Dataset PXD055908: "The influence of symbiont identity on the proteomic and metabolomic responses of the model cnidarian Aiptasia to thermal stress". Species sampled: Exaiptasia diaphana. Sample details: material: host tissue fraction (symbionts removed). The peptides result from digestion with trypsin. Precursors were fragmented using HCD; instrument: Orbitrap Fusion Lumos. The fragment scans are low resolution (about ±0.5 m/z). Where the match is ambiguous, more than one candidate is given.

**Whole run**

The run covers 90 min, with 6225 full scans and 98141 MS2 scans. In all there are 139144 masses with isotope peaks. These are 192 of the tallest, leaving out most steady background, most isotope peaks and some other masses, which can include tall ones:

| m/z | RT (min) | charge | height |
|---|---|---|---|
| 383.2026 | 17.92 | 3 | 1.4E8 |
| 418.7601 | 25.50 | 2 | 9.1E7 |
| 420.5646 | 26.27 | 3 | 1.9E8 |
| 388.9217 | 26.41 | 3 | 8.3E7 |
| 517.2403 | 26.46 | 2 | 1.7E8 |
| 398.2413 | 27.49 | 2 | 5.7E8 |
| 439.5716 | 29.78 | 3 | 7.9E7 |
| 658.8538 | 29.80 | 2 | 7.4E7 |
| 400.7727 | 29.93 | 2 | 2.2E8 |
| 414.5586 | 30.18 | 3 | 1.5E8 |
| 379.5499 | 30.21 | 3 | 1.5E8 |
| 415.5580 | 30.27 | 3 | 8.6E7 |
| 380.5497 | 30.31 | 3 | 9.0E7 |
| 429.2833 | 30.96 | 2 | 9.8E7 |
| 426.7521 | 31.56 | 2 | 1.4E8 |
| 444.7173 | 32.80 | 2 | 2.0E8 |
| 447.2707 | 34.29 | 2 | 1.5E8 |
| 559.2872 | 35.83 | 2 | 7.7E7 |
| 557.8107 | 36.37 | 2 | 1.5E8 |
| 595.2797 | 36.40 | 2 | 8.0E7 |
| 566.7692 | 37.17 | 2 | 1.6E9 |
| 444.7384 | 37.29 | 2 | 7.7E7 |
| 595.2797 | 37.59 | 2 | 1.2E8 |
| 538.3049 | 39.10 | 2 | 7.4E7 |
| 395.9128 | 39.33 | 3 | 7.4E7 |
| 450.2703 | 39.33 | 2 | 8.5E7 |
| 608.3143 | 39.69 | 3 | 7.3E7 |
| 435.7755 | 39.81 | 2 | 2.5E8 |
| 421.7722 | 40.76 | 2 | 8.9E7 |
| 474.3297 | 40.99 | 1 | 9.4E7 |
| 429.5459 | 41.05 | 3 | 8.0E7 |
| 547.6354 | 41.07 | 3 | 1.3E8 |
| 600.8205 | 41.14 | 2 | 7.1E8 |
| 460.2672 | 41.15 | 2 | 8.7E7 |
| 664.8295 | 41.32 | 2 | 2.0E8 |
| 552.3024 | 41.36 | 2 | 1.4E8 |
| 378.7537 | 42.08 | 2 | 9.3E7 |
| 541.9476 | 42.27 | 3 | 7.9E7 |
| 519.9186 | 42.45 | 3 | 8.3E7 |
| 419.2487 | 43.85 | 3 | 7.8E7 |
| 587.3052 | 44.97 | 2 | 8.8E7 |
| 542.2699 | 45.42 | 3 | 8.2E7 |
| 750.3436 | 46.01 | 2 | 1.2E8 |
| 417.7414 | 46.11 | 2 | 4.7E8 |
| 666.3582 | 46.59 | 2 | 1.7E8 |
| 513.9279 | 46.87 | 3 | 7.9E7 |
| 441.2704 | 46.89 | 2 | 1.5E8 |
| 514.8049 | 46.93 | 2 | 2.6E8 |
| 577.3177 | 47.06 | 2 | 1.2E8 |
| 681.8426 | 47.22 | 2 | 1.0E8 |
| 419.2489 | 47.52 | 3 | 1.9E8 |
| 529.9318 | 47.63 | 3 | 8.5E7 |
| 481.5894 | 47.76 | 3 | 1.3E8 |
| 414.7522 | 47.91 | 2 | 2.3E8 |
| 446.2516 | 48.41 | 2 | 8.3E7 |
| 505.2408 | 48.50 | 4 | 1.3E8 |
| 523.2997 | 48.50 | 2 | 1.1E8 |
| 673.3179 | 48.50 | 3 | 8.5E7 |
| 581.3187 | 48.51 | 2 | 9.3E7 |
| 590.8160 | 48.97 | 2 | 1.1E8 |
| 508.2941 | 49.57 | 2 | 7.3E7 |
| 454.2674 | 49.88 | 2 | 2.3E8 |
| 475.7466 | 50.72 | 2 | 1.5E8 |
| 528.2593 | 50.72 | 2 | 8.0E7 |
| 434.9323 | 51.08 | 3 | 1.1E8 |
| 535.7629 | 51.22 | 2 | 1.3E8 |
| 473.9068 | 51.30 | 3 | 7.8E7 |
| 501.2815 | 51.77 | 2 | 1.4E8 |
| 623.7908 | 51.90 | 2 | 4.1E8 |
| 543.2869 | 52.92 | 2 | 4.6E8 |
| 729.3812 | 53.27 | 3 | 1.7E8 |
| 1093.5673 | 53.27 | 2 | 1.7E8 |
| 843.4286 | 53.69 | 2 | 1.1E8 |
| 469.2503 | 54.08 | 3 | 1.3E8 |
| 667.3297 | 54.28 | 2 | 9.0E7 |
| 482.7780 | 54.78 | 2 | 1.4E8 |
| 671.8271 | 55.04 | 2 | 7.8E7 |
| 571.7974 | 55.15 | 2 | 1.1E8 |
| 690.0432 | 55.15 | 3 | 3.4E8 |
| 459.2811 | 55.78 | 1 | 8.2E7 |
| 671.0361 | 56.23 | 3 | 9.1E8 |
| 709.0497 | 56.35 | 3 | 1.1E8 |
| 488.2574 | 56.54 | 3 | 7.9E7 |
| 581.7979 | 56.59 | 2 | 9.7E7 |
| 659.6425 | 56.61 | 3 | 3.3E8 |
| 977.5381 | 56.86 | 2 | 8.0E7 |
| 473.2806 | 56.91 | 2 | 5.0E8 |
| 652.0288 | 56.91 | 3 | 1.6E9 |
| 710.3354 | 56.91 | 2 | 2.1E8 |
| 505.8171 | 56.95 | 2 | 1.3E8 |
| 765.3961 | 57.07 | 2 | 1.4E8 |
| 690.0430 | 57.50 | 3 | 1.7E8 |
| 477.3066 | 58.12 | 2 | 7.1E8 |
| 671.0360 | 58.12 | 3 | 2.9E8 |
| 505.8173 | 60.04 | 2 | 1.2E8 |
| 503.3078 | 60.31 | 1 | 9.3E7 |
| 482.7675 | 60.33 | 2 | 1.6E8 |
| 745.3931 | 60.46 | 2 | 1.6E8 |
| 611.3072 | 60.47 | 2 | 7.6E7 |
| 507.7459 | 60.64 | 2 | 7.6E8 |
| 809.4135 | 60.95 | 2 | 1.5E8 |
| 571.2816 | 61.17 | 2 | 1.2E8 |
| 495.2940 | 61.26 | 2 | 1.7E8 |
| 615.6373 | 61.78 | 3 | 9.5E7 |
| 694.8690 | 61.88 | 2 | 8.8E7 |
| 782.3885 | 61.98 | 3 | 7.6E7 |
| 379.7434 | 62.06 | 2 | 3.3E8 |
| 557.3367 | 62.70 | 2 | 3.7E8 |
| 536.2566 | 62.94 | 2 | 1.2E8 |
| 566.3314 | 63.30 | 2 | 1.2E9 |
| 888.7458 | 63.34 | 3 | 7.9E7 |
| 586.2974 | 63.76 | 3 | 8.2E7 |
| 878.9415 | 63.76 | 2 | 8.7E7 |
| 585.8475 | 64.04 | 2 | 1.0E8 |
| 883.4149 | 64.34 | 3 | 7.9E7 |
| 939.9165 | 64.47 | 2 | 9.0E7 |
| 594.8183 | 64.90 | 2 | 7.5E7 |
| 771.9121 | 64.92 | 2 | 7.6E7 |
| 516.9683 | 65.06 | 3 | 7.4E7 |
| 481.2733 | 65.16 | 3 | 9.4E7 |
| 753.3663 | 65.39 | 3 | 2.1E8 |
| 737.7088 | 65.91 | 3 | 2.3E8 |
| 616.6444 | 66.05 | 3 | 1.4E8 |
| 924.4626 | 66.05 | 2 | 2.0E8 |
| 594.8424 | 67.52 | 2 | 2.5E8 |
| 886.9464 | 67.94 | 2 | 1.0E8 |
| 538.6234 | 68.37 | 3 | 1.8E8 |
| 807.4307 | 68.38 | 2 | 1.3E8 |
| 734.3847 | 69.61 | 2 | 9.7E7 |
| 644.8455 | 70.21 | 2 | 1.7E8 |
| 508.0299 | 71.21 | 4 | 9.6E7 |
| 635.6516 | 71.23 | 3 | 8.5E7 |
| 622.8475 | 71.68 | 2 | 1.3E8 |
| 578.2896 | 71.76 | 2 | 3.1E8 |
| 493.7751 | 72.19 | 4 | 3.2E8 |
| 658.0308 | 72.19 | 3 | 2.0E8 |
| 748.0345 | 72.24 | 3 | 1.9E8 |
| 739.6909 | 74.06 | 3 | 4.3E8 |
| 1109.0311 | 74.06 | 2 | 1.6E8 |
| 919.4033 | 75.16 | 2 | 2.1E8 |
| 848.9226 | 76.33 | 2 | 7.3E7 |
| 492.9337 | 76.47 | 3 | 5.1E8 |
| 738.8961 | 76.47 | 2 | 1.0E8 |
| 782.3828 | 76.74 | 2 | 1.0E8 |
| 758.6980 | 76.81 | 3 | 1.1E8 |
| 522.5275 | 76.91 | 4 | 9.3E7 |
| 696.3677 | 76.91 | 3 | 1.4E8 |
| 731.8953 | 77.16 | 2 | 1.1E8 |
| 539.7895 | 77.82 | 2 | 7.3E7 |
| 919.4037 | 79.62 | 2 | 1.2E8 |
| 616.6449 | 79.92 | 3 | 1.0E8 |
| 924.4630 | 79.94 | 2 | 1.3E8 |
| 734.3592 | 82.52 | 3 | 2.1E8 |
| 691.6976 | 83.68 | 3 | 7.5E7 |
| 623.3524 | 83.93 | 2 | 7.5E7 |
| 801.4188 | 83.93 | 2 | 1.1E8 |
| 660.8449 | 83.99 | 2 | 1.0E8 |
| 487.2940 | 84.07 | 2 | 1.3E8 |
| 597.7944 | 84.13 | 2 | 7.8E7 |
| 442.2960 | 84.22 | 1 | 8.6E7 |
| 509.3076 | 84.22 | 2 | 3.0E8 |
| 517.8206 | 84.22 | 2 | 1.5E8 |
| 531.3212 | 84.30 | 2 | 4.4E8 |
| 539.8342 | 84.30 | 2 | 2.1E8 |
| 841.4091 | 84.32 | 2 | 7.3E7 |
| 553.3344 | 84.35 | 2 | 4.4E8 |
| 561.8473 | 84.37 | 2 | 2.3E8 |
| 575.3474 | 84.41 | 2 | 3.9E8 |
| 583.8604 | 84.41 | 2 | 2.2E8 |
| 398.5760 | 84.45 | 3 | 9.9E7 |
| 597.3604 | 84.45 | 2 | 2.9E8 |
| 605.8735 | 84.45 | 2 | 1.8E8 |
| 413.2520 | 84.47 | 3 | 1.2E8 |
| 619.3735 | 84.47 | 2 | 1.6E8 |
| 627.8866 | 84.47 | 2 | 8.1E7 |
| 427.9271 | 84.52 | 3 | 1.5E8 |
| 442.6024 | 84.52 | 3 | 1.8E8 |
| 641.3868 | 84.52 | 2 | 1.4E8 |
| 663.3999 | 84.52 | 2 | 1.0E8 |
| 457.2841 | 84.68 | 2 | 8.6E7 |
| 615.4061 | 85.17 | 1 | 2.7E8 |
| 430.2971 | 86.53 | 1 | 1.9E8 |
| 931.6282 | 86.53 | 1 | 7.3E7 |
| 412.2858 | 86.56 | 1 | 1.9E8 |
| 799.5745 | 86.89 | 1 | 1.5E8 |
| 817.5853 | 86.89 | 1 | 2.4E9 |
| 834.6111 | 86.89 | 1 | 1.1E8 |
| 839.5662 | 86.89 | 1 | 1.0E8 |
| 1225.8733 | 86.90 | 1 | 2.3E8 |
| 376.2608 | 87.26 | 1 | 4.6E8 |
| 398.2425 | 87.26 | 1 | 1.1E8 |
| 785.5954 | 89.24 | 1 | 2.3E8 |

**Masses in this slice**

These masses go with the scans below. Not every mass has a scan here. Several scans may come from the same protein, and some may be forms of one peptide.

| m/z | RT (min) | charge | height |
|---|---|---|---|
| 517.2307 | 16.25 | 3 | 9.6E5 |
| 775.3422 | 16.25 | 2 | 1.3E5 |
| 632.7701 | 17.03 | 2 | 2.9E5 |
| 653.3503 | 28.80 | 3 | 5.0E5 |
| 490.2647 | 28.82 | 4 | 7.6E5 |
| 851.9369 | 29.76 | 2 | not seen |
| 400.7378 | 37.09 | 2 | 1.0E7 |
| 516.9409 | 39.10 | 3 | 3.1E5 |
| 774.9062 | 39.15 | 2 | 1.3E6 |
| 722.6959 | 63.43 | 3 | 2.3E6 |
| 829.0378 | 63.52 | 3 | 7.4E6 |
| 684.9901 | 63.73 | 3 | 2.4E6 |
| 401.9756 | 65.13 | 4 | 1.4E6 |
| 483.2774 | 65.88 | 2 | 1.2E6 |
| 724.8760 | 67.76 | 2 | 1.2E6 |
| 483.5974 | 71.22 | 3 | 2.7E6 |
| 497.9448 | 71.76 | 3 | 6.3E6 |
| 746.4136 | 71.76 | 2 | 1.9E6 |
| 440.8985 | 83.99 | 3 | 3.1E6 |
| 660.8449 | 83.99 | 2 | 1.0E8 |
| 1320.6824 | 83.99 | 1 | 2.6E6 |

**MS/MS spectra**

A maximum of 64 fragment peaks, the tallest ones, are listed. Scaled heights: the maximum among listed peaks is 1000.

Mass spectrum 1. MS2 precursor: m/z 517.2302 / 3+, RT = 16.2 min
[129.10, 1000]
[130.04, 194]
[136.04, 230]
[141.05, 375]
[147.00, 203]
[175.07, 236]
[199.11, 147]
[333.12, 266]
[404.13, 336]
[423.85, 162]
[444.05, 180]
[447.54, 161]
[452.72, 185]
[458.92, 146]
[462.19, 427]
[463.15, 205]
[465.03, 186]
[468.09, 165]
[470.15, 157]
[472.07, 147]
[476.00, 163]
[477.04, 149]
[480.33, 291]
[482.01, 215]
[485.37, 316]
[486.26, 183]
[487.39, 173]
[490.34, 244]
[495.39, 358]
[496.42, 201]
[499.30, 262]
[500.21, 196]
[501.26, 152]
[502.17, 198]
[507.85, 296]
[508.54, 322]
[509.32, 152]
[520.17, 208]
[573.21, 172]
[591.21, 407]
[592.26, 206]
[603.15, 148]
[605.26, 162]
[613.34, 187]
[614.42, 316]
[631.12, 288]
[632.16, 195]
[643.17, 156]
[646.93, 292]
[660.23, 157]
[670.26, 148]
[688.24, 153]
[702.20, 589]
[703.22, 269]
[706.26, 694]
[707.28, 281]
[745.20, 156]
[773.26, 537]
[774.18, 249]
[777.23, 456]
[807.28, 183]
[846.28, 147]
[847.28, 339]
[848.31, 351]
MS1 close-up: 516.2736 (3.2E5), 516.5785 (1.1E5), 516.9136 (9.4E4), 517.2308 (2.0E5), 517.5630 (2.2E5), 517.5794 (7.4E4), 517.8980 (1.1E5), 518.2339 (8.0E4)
What each peak is: 175.07 y1; 333.12 y3; 462.19 y4; 591.21 y5; 706.26 y6; 777.23 y7; 848.31 y8; 502.17 b4; 631.12 b5; 702.20 b6; 773.26 b7; 480.33 b9^2; 573.21 y5-H2O; 688.24 b13^2 or y6-H2O; 592.26 y5 M+1; 703.22 b6 M+1; 707.28 y6 M+1; 774.18 b7 M+1
Top candidate: ERESEAAADEESAR [99%]

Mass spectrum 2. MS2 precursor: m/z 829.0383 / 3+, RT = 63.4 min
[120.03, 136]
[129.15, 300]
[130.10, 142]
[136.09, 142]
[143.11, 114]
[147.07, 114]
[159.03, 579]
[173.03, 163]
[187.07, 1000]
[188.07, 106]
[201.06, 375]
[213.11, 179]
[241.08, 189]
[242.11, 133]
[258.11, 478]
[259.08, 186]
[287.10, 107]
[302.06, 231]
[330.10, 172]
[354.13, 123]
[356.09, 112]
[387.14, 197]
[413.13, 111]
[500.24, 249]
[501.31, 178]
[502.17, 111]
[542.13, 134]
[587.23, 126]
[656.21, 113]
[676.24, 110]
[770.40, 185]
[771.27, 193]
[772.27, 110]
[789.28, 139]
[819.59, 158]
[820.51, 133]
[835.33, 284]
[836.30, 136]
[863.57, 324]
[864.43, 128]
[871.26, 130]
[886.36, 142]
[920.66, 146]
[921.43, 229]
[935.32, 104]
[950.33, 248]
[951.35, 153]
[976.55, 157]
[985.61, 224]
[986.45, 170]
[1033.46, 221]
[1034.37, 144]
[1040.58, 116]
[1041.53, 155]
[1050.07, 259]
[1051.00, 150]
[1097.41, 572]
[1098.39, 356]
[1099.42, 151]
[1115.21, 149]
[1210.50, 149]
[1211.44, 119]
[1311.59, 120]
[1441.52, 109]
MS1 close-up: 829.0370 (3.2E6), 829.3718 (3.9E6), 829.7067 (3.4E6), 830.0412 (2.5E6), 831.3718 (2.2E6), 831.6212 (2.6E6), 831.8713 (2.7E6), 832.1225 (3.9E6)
What each peak is: 147.07 y1; 500.24 y4; 587.23 y5; 835.33 y7; 950.33 y8; 1097.41 y9; 1210.50 y10; 1311.59 y11; 656.21 y11^2; 770.40 y13^2; 863.57 y15^2; 921.43 y16^2; 985.61 y17^2; 1050.07 y18^2; 187.07 b2; 258.11 b3; 387.14 b4; 129.15 y1-H2O; 976.55 y17-H2O^2; 159.03 a2; 120.03 Imm-F; 836.30 y7 M+1; 951.35 y8 M+1; 1098.39 y9 M+1; 1211.44 y10 M+1
Top candidate: DAAEEEDGEVETIFDTM[Oxidation]SPQKK [99%]

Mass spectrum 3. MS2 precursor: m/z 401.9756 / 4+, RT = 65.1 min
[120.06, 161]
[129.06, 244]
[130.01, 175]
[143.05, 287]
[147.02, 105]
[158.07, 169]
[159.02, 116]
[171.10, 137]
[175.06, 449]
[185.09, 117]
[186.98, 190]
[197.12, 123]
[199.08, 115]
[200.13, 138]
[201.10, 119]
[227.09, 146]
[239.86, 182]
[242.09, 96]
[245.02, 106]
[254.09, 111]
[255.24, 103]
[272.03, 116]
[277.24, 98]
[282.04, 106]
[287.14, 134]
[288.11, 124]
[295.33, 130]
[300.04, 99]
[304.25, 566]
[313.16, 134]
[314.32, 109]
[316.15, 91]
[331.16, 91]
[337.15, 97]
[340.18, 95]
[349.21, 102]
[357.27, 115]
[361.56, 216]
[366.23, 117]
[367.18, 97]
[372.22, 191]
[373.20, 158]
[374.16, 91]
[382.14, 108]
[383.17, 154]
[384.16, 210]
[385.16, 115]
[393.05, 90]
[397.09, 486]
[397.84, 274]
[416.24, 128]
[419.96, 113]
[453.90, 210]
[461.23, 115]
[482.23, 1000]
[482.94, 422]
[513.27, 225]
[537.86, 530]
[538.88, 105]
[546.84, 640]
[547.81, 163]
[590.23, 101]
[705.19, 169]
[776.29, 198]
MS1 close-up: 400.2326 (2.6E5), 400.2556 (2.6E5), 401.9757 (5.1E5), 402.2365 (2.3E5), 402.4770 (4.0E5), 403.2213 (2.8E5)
What each peak is: 175.06 y1; 331.16 y2; 304.25 y4^2; 453.90 y7^2; 482.23 y8^2; 546.84 y9^2; 200.13 b2; 287.14 b3; 513.27 b5; 537.86 y9-H2O^2; 120.06 Imm-F
Top candidate: KASILEGLADEFRR [99%]

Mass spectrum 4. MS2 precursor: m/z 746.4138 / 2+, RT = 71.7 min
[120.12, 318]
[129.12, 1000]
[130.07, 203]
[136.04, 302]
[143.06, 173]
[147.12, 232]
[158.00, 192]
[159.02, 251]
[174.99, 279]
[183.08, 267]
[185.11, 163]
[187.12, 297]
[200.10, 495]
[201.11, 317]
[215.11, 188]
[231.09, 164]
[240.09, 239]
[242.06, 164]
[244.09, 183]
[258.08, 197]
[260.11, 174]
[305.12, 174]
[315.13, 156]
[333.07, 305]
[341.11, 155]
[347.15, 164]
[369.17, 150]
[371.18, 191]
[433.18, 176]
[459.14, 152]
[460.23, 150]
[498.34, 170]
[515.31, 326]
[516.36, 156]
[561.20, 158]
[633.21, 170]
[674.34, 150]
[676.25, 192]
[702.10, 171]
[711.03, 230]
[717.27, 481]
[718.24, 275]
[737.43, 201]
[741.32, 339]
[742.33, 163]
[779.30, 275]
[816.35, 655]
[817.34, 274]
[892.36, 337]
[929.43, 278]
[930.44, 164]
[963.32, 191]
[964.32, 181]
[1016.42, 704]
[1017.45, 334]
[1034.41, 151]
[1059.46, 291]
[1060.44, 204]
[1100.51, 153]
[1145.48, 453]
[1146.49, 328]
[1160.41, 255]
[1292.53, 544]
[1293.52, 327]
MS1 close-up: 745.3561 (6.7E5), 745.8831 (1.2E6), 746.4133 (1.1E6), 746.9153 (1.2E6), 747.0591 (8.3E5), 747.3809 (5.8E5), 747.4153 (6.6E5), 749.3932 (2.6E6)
What each peak is: 174.99 y1; 515.31 y4; 717.27 y6; 816.35 y7; 929.43 y8; 1016.42 y9; 1145.48 y10; 1292.53 y11; 711.03 y12^2; 200.10 b2; 347.15 b3; 676.25 b6; 158.00 y1-NH3; 183.08 b2-NH3; 459.14 b4-NH3; 737.43 parent-H2O^2; 120.12 Imm-F; 718.24 y6 M+1; 817.34 y7 M+1; 930.44 y8 M+1; 1017.45 y9 M+1; 1146.49 y10 M+1; 1293.52 y11 M+1
Top candidate: AKFESLVSDLINR [99%]

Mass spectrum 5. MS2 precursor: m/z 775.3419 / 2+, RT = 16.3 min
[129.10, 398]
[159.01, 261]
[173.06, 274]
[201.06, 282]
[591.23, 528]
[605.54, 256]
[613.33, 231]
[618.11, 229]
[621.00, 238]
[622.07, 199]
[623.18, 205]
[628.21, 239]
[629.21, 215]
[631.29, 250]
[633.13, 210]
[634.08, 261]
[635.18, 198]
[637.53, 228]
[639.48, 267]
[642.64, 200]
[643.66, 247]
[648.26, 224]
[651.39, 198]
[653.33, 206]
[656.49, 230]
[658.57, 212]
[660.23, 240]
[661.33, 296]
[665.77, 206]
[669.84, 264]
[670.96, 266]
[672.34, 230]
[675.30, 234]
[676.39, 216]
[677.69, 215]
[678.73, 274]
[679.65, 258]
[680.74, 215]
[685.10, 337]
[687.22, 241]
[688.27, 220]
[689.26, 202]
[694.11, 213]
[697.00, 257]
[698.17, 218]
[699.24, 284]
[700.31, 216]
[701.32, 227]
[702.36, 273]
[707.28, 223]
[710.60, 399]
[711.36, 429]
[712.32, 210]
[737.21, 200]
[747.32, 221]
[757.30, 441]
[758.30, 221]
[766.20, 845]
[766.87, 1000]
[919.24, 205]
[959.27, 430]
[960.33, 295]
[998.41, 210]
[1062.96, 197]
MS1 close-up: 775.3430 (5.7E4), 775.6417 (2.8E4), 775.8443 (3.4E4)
The same neutral mass as scan 1, at another charge and at about the same time. Shared peaks include that scan's b5, b6 and y5.
What each peak is: 591.23 y5; 919.24 y9; 710.60 y13^2; 631.29 b5; 702.36 b6; 959.27 b9; 613.33 b5-H2O; 766.20 parent-H2O^2; 960.33 b9 M+1
Top candidate: ERESEAAADEESAR [90%]

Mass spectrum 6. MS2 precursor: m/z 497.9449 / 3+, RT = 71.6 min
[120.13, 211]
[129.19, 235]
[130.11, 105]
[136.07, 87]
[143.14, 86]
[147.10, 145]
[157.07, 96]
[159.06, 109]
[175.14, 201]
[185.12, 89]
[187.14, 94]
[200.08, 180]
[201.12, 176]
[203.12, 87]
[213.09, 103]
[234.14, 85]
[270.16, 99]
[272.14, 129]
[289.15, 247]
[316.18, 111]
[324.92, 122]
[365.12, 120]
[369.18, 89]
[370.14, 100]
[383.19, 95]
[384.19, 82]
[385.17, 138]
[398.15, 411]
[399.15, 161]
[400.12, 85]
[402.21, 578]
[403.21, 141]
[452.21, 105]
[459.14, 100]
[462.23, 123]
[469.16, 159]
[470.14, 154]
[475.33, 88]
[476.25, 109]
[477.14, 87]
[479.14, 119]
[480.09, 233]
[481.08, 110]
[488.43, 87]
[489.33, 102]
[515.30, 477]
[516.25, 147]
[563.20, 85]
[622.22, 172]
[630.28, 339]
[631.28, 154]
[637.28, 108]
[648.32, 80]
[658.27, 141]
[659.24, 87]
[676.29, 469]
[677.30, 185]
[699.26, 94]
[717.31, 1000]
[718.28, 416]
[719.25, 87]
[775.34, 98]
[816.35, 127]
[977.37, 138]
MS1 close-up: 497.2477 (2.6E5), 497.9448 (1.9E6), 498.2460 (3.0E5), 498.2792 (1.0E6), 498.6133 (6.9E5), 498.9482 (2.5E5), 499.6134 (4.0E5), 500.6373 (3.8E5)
Same neutral mass as scan 4, at another charge and at about the same time. Recurring here: that scan's b2, b6, y1, y4, y6 and y7.
What each peak is: 175.14 y1; 289.15 y2; 402.21 y3; 515.30 y4; 630.28 y5; 717.31 y6; 816.35 y7; 200.08 b2; 476.25 b4; 563.20 b5; 676.29 b6; 775.34 b7; 977.37 b9; 489.33 b9^2; 157.07 y1-H2O; 272.14 y2-NH3; 385.17 y3-NH3; 459.14 b4-NH3; 658.27 b6-H2O; 120.13 Imm-F; 403.21 y3 M+1; 516.25 y4 M+1; 631.28 y5 M+1; 677.30 b6 M+1; 718.28 y6 M+1
Top candidate: AKFESLVSDLINR [99%]

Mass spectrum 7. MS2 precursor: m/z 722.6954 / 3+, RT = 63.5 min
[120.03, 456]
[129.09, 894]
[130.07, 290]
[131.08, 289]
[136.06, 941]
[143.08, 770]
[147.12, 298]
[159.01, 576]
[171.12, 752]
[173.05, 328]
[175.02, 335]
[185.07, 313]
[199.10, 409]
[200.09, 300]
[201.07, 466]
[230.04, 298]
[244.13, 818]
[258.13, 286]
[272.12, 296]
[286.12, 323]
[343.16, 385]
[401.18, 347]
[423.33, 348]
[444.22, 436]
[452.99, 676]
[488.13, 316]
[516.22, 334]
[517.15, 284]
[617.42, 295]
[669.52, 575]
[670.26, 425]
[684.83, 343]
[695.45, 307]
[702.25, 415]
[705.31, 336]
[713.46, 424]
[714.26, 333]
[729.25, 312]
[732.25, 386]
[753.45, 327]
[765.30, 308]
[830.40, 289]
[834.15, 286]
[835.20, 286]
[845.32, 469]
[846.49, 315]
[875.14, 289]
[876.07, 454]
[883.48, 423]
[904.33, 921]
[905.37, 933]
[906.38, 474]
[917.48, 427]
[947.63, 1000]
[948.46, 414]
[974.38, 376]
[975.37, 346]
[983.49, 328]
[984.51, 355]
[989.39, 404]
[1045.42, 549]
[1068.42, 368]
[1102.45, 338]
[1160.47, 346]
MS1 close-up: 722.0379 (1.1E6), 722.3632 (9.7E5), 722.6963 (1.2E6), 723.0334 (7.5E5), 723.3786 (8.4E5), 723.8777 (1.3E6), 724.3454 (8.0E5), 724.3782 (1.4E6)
What each peak is: 147.12 y1; 488.13 y4; 617.42 y5; 732.25 y6; 845.32 y7; 974.38 y8; 1045.42 y9; 695.45 y13^2; 173.05 b3^2; 129.09 y1-H2O; 830.40 b16-H2O^2; 846.49 y7 M+1
Top candidate: ESKGQM[Oxidation]VSVSAAELDELDLK via the M+1 peak [99%]

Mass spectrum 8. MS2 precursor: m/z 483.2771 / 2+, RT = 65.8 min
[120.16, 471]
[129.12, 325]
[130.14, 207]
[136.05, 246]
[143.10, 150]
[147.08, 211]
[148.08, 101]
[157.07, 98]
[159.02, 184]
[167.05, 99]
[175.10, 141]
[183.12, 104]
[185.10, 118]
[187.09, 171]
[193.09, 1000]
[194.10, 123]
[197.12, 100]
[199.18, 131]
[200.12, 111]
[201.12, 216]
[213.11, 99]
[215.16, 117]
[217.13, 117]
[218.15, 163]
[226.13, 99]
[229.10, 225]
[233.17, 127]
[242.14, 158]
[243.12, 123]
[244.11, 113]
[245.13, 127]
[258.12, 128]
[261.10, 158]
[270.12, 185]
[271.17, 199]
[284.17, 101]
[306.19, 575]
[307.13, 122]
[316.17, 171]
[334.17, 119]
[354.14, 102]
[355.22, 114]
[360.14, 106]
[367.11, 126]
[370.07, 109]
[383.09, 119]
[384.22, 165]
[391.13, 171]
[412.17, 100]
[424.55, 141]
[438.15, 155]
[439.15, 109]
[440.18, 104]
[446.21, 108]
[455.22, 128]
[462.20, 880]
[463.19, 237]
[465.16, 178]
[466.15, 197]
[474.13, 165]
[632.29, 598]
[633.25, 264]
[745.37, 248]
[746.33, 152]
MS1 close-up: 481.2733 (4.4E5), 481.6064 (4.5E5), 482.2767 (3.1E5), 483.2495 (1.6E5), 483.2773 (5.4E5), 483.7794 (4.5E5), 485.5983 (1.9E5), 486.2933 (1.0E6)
What each peak is: 147.08 y1; 218.15 y2; 462.20 y4; 632.29 y6; 745.37 y7; 334.17 b2; 391.13 b3; 129.12 y1-H2O; 316.17 b2-H2O; 193.09 a1; 306.19 a2; 474.13 parent-H2O^2; 120.16 Imm-F; 136.05 Imm-Y; 463.19 y4 M+1; 633.25 y6 M+1; 746.33 y7 M+1
Top candidate: [Carbamidomethyl]-YLGIPFAK [90%]

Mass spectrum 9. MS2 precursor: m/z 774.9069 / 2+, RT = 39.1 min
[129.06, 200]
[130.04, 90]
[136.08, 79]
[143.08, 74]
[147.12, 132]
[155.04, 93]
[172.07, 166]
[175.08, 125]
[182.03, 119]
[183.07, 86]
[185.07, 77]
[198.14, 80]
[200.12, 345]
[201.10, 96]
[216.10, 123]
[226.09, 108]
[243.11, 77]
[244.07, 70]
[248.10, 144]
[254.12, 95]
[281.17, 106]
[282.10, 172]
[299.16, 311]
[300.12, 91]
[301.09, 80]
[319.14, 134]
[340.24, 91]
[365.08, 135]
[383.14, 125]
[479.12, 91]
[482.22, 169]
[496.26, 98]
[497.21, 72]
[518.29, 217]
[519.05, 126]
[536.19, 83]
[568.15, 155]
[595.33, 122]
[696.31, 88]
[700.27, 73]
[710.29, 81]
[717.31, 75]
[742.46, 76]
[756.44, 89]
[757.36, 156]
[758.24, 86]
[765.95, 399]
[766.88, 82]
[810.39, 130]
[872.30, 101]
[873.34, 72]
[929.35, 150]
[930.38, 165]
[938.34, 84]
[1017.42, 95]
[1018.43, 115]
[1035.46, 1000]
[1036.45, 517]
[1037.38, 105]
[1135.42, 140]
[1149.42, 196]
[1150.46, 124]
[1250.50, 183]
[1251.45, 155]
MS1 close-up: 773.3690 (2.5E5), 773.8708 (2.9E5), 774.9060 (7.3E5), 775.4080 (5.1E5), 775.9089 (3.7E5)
What each peak is: 147.12 y1; 248.10 y2; 319.14 y3; 482.22 y4; 595.33 y5; 696.31 y6; 810.39 y7; 938.34 y8; 1035.46 y9; 518.29 y9^2; 1149.42 y10; 1250.50 y11; 200.12 b2; 299.16 b3; 129.06 y1-H2O; 1018.43 y9-NH3; 182.03 b2-H2O; 281.17 b3-H2O; 282.10 b3-NH3; 383.14 b4-NH3; 496.26 b5-H2O; 172.07 a2; 765.95 parent-H2O^2; 136.08 Imm-Y; 1036.45 y9 M+1; 1150.46 y10 M+1; 1251.45 y11 M+1
Top candidate: QAVTNPQNTLYATK [99%]

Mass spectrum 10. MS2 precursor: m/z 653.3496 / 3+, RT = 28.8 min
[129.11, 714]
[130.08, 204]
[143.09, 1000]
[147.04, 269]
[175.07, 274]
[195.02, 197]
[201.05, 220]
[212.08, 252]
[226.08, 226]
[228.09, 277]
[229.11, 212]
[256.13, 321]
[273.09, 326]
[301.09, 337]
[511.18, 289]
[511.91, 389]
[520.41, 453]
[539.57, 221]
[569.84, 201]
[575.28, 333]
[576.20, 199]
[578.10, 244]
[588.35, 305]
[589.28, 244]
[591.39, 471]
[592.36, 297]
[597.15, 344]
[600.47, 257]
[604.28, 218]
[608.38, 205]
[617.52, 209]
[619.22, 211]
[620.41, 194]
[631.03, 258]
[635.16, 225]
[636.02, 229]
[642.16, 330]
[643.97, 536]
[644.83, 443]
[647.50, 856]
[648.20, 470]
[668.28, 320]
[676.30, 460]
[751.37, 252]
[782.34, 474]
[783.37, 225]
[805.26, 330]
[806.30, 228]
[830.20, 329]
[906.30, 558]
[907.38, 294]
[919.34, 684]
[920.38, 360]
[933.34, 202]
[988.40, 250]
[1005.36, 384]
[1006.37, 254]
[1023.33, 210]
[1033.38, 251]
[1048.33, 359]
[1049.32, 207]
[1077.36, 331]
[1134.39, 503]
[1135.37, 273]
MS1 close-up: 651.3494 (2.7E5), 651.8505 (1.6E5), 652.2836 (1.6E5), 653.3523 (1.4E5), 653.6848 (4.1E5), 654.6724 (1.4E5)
What each peak is: 175.07 y1; 195.02 y3^2; 575.28 y5; 676.30 y6; 805.26 y7; 919.34 y8; 1048.33 y9; 256.13 b2; 597.15 b5; 668.28 b6; 782.34 b7; 520.41 b9^2; 642.16 b11^2; 511.18 b9-H2O^2; 228.09 a2; 647.50 parent-H2O^3; 783.37 b7 M+1; 920.38 y8 M+1; 1049.32 y9 M+1
Top candidate: VREVLANKENETGETIR [99%]

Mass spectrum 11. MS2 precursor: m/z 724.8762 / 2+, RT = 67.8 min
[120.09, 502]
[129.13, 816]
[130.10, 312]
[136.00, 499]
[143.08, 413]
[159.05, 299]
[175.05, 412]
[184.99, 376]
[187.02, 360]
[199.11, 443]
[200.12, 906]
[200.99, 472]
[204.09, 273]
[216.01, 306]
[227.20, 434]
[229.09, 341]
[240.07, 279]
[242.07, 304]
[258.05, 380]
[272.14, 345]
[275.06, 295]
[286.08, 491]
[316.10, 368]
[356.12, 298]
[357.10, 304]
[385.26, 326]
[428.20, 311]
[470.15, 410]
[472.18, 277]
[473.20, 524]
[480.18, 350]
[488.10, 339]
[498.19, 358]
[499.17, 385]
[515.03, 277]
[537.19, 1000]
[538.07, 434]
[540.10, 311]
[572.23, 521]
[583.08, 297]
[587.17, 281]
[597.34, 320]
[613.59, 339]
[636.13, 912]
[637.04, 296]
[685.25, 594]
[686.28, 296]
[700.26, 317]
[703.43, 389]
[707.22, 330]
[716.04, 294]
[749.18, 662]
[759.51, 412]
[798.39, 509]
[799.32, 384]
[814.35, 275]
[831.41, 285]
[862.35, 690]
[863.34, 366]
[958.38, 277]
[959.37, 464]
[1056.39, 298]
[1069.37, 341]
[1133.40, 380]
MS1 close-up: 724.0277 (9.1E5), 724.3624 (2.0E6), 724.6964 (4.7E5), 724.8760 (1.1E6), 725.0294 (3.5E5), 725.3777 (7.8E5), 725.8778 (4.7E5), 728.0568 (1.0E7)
What each peak is: 480.18 y4; 537.19 y5; 636.13 y6; 749.18 y7; 862.35 y8; 1133.40 y11; 316.10 b3; 488.10 b5; 587.17 b6; 700.26 b7; 472.18 y9-H2O^2; 184.99 b2-H2O; 356.12 b4-NH3; 470.15 b5-H2O; 175.05 y1 or a2; 716.04 parent-H2O^2; 538.07 y5 M+1; 637.04 y6 M+1; 863.34 y8 M+1
Top candidate: SDIGDVLLVGGM[Oxidation]TR [99%]

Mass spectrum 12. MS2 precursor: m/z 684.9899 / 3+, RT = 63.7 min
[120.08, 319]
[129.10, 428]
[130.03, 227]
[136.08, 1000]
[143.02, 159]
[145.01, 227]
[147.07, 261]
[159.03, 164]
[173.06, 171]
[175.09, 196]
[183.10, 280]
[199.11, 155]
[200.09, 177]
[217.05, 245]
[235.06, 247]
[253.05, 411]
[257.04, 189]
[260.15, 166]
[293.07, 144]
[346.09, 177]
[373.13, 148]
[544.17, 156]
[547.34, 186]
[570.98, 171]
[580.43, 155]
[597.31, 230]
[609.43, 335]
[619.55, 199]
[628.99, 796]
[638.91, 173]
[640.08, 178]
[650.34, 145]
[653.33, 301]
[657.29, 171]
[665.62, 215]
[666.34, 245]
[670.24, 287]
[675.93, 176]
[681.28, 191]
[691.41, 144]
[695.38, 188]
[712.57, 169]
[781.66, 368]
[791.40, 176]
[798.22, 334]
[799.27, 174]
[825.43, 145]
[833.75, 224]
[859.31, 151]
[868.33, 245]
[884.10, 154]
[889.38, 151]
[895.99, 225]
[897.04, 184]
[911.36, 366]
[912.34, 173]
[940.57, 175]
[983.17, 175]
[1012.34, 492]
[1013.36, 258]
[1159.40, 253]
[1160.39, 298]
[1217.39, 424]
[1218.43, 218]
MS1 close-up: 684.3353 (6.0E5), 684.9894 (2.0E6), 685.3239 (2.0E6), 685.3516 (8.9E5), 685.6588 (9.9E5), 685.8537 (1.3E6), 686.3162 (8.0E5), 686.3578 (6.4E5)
What each peak is: 147.07 y1; 260.15 y2; 373.13 y3; 597.31 y5; 859.31 y7; 1160.39 y10; 1217.39 y11; 609.43 y11^2; 665.62 y12^2; 798.22 y14^2; 884.10 y16^2; 173.06 b2; 129.10 y1-H2O; 145.01 a2; 120.08 Imm-F; 136.08 Imm-Y; 1218.43 y11 M+1
Top candidate: ATNGDTYLGGEDFDHSLLK [99%]

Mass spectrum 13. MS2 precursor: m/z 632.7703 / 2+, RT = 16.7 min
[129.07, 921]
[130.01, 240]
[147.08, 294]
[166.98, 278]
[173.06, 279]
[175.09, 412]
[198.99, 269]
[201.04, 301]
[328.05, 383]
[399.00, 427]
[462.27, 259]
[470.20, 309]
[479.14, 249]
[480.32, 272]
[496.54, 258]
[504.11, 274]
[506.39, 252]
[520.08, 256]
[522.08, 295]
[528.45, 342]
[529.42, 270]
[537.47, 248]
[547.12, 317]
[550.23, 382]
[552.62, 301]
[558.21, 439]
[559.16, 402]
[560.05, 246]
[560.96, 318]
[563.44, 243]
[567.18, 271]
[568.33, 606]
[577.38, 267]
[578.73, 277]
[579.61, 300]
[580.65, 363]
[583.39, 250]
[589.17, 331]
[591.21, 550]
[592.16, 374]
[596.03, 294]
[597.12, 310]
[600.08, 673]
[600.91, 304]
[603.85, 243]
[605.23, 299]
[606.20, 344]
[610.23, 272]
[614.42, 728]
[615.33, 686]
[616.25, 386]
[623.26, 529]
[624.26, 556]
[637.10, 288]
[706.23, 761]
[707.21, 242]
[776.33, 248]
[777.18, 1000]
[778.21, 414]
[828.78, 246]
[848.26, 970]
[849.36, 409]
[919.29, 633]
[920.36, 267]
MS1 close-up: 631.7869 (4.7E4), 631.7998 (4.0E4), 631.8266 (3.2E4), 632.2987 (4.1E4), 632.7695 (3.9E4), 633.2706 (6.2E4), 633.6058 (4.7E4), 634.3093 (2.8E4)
Compared with scan 1, this peptide measures about 285.14 Da lighter. The peaks in common include scan 1's y1, y4, y5, y6, y7 and y8.
What each peak is: 175.09 y1; 462.27 y4; 591.21 y5; 706.23 y6; 777.18 y7; 848.26 y8; 919.29 y9; 568.33 y11^2; 198.99 b2-H2O; 328.05 b3-H2O; 707.21 y6 M+1; 778.21 y7 M+1; 849.36 y8 M+1; 920.36 y9 M+1
Top candidate: ESEAAADEESAR [99%]

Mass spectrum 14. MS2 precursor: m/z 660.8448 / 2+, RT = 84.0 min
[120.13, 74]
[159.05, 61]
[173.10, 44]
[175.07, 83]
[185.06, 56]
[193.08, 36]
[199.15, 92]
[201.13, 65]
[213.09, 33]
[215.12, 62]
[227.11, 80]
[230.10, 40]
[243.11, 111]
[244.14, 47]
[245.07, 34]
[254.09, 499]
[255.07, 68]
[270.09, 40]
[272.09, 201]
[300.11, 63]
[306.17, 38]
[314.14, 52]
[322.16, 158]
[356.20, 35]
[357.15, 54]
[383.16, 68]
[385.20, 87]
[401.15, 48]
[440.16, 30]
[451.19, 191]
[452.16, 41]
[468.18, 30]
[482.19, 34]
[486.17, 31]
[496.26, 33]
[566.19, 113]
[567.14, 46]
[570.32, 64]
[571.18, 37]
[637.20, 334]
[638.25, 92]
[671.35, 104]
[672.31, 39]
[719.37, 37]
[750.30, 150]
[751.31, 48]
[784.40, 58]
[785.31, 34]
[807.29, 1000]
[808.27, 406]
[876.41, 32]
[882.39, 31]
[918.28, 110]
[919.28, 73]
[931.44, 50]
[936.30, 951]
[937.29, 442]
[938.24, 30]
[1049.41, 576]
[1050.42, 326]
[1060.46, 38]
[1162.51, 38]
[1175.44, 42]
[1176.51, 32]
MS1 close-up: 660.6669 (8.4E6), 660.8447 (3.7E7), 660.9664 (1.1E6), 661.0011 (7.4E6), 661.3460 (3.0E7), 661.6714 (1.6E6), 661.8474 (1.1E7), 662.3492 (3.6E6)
What each peak is: 175.07 y1; 322.16 y2; 451.19 y3; 566.19 y4; 637.20 y5; 750.30 y6; 807.29 y7; 936.30 y8; 1049.41 y9; 1162.51 y10; 159.05 b2; 272.09 b3; 385.20 b4; 918.28 y8-H2O; 254.09 b3-H2O; 496.26 b5-H2O; 357.15 a4; 486.17 a5; 120.13 Imm-F; 452.16 y3 M+1; 567.14 y4 M+1; 638.25 y5 M+1; 751.31 y6 M+1; 808.27 y7 M+1; 937.29 y8 M+1; 1050.42 y9 M+1
Top candidate: ASILEGLADEFR [99%]

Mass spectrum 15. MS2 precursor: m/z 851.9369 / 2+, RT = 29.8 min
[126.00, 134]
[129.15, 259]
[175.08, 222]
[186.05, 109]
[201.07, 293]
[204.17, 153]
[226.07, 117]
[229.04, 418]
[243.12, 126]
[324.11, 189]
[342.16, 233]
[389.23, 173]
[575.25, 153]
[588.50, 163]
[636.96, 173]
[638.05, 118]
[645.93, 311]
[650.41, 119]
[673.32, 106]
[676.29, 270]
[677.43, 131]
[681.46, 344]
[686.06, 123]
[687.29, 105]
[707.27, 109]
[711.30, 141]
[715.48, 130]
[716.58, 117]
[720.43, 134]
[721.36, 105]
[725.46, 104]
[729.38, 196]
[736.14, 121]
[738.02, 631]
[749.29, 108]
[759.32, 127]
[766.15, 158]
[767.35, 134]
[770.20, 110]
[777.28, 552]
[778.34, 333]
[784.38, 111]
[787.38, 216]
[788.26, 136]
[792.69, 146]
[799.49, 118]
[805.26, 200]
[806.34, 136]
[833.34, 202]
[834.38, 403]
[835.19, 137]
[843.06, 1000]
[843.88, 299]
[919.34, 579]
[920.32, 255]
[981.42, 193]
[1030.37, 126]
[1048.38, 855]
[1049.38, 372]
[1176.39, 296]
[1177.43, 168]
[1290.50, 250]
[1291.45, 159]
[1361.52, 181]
Compared with scan 10, this peptide measures about 255.17 Da lighter. The peaks in common include that scan's y1, y5, y6, y7, y8 and y9. Moved by the same mass: scan 10's b5 to 342.16 (b3 here).
What each peak is: 175.08 y1; 389.23 y3; 575.25 y5; 676.29 y6; 805.26 y7; 919.34 y8; 1048.38 y9; 1176.39 y10; 1290.50 y11; 645.93 y11^2; 1361.52 y12; 681.46 y12^2; 738.02 y13^2; 229.04 b2; 342.16 b3; 784.38 b7; 1030.37 y9-H2O; 324.11 b3-H2O; 201.07 a2; 787.38 y14^2 or y7-H2O; 843.06 parent-H2O^2; 677.43 y6 M+1; 920.32 y8 M+1; 1049.38 y9 M+1; 1177.43 y10 M+1; 1291.45 y11 M+1
Top candidate: EVLANKENETGETIR [99%]

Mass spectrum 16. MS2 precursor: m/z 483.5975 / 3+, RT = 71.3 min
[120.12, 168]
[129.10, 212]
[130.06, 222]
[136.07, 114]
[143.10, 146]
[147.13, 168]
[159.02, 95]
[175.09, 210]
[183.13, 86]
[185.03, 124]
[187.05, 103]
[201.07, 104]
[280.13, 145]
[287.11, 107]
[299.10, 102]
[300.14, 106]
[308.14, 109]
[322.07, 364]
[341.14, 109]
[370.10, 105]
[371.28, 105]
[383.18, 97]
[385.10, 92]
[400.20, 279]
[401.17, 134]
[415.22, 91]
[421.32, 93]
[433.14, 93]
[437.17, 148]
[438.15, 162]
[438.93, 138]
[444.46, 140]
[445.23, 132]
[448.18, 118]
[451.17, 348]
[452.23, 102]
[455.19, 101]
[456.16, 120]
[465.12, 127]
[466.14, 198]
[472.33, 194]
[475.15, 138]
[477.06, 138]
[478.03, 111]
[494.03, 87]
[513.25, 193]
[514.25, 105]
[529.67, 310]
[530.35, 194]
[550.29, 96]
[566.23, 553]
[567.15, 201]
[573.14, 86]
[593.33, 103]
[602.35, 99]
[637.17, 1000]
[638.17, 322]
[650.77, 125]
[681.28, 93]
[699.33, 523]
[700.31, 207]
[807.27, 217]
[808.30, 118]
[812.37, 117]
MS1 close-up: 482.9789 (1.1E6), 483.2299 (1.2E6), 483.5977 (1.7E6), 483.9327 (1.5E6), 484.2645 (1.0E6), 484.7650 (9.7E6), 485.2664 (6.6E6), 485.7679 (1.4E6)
Compared with scan 14, the neutral mass is about 128.10 Da heavier. The peaks in common include scan 14's y1, y2, y3, y4, y5 and y7. Shifted by that mass: scan 14's b2 to 287.11 (b3 here), b3 to 400.20 (b4 here), b4 to 513.25 (b5 here).
What each peak is: 175.09 y1; 322.07 y2; 451.17 y3; 566.23 y4; 637.17 y5; 807.27 y7; 287.11 b3; 400.20 b4; 513.25 b5; 699.33 b7; 812.37 b8; 383.18 b4-NH3; 681.28 b7-H2O; 433.14 y3-H2O or b9-H2O^2; 120.12 Imm-F; 452.23 y3 M+1; 567.15 y4 M+1; 638.17 y5 M+1; 700.31 b7 M+1; 808.30 y7 M+1
Top candidate: KASILEGLADEFR [99%]

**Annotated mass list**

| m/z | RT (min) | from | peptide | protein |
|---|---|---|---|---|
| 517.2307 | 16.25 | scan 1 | ERESEAAADEESAR | Uncharacterized protein (A0A913YR76) |
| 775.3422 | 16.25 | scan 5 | ERESEAAADEESAR | Uncharacterized protein (A0A913YR76) |
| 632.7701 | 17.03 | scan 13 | ESEAAADEESAR | Uncharacterized protein (A0A913YR76) |
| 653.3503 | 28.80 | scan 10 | VREVLANKENETGETIR | Stress-70 protein, mitochondrial (A0A913WPM3) |
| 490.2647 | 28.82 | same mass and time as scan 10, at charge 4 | VREVLANKENETGETIR | Stress-70 protein, mitochondrial (A0A913WPM3) |
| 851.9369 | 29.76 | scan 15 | EVLANKENETGETIR | Stress-70 protein, mitochondrial (A0A913WPM3) |
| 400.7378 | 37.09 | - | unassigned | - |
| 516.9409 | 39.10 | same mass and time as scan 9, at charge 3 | QAVTNPQNTLYATK | Stress-70 protein, mitochondrial (A0A913WPM3) |
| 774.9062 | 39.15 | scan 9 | QAVTNPQNTLYATK | Stress-70 protein, mitochondrial (A0A913WPM3) |
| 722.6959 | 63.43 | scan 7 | ESKGQM[Oxidation]VSVSAAELDELDLK via the M+1 peak | Uncharacterized protein (A0A913YR76) |
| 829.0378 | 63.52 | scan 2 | DAAEEEDGEVETIFDTM[Oxidation]SPQKK | Uncharacterized protein (A0A913YR76) |
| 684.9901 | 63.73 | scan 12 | ATNGDTYLGGEDFDHSLLK | Stress-70 protein, mitochondrial (A0A913WPM3) |
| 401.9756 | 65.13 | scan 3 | KASILEGLADEFRR | Uncharacterized protein (A0A913YR76) |
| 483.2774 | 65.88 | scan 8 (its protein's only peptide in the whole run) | [Carbamidomethyl]-YLGIPFAK | Carboxylesterase type B domain-containing protein (A0A913YND8) (rests on one peptide) |
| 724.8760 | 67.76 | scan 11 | SDIGDVLLVGGM[Oxidation]TR | Stress-70 protein, mitochondrial (A0A913WPM3) |
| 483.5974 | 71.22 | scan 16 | KASILEGLADEFR | Uncharacterized protein (A0A913YR76) |
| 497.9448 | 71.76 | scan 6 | AKFESLVSDLINR | Stress-70 protein, mitochondrial (A0A913WPM3) |
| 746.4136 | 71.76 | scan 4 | AKFESLVSDLINR | Stress-70 protein, mitochondrial (A0A913WPM3) |
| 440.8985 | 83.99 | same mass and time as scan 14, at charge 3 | ASILEGLADEFR | Uncharacterized protein (A0A913YR76) |
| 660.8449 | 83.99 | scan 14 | ASILEGLADEFR | Uncharacterized protein (A0A913YR76) |
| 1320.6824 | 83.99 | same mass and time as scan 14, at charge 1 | ASILEGLADEFR | Uncharacterized protein (A0A913YR76) |

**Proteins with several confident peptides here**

- Scans 1, 2, 3, 5, 7, 13, 14 and 16: 7 peptides of Uncharacterized protein (A0A913YR76). These scans cover residues 50-63, 185-219 and 225-244 of its 447 residues.
- Scans 4, 6, 9, 10, 11, 12 and 15: 6 peptides of Stress-70 protein, mitochondrial (A0A913WPM3). These scans cover residues 114-127, 272-290, 355-367, 384-397 and 624-640 of its 689 residues.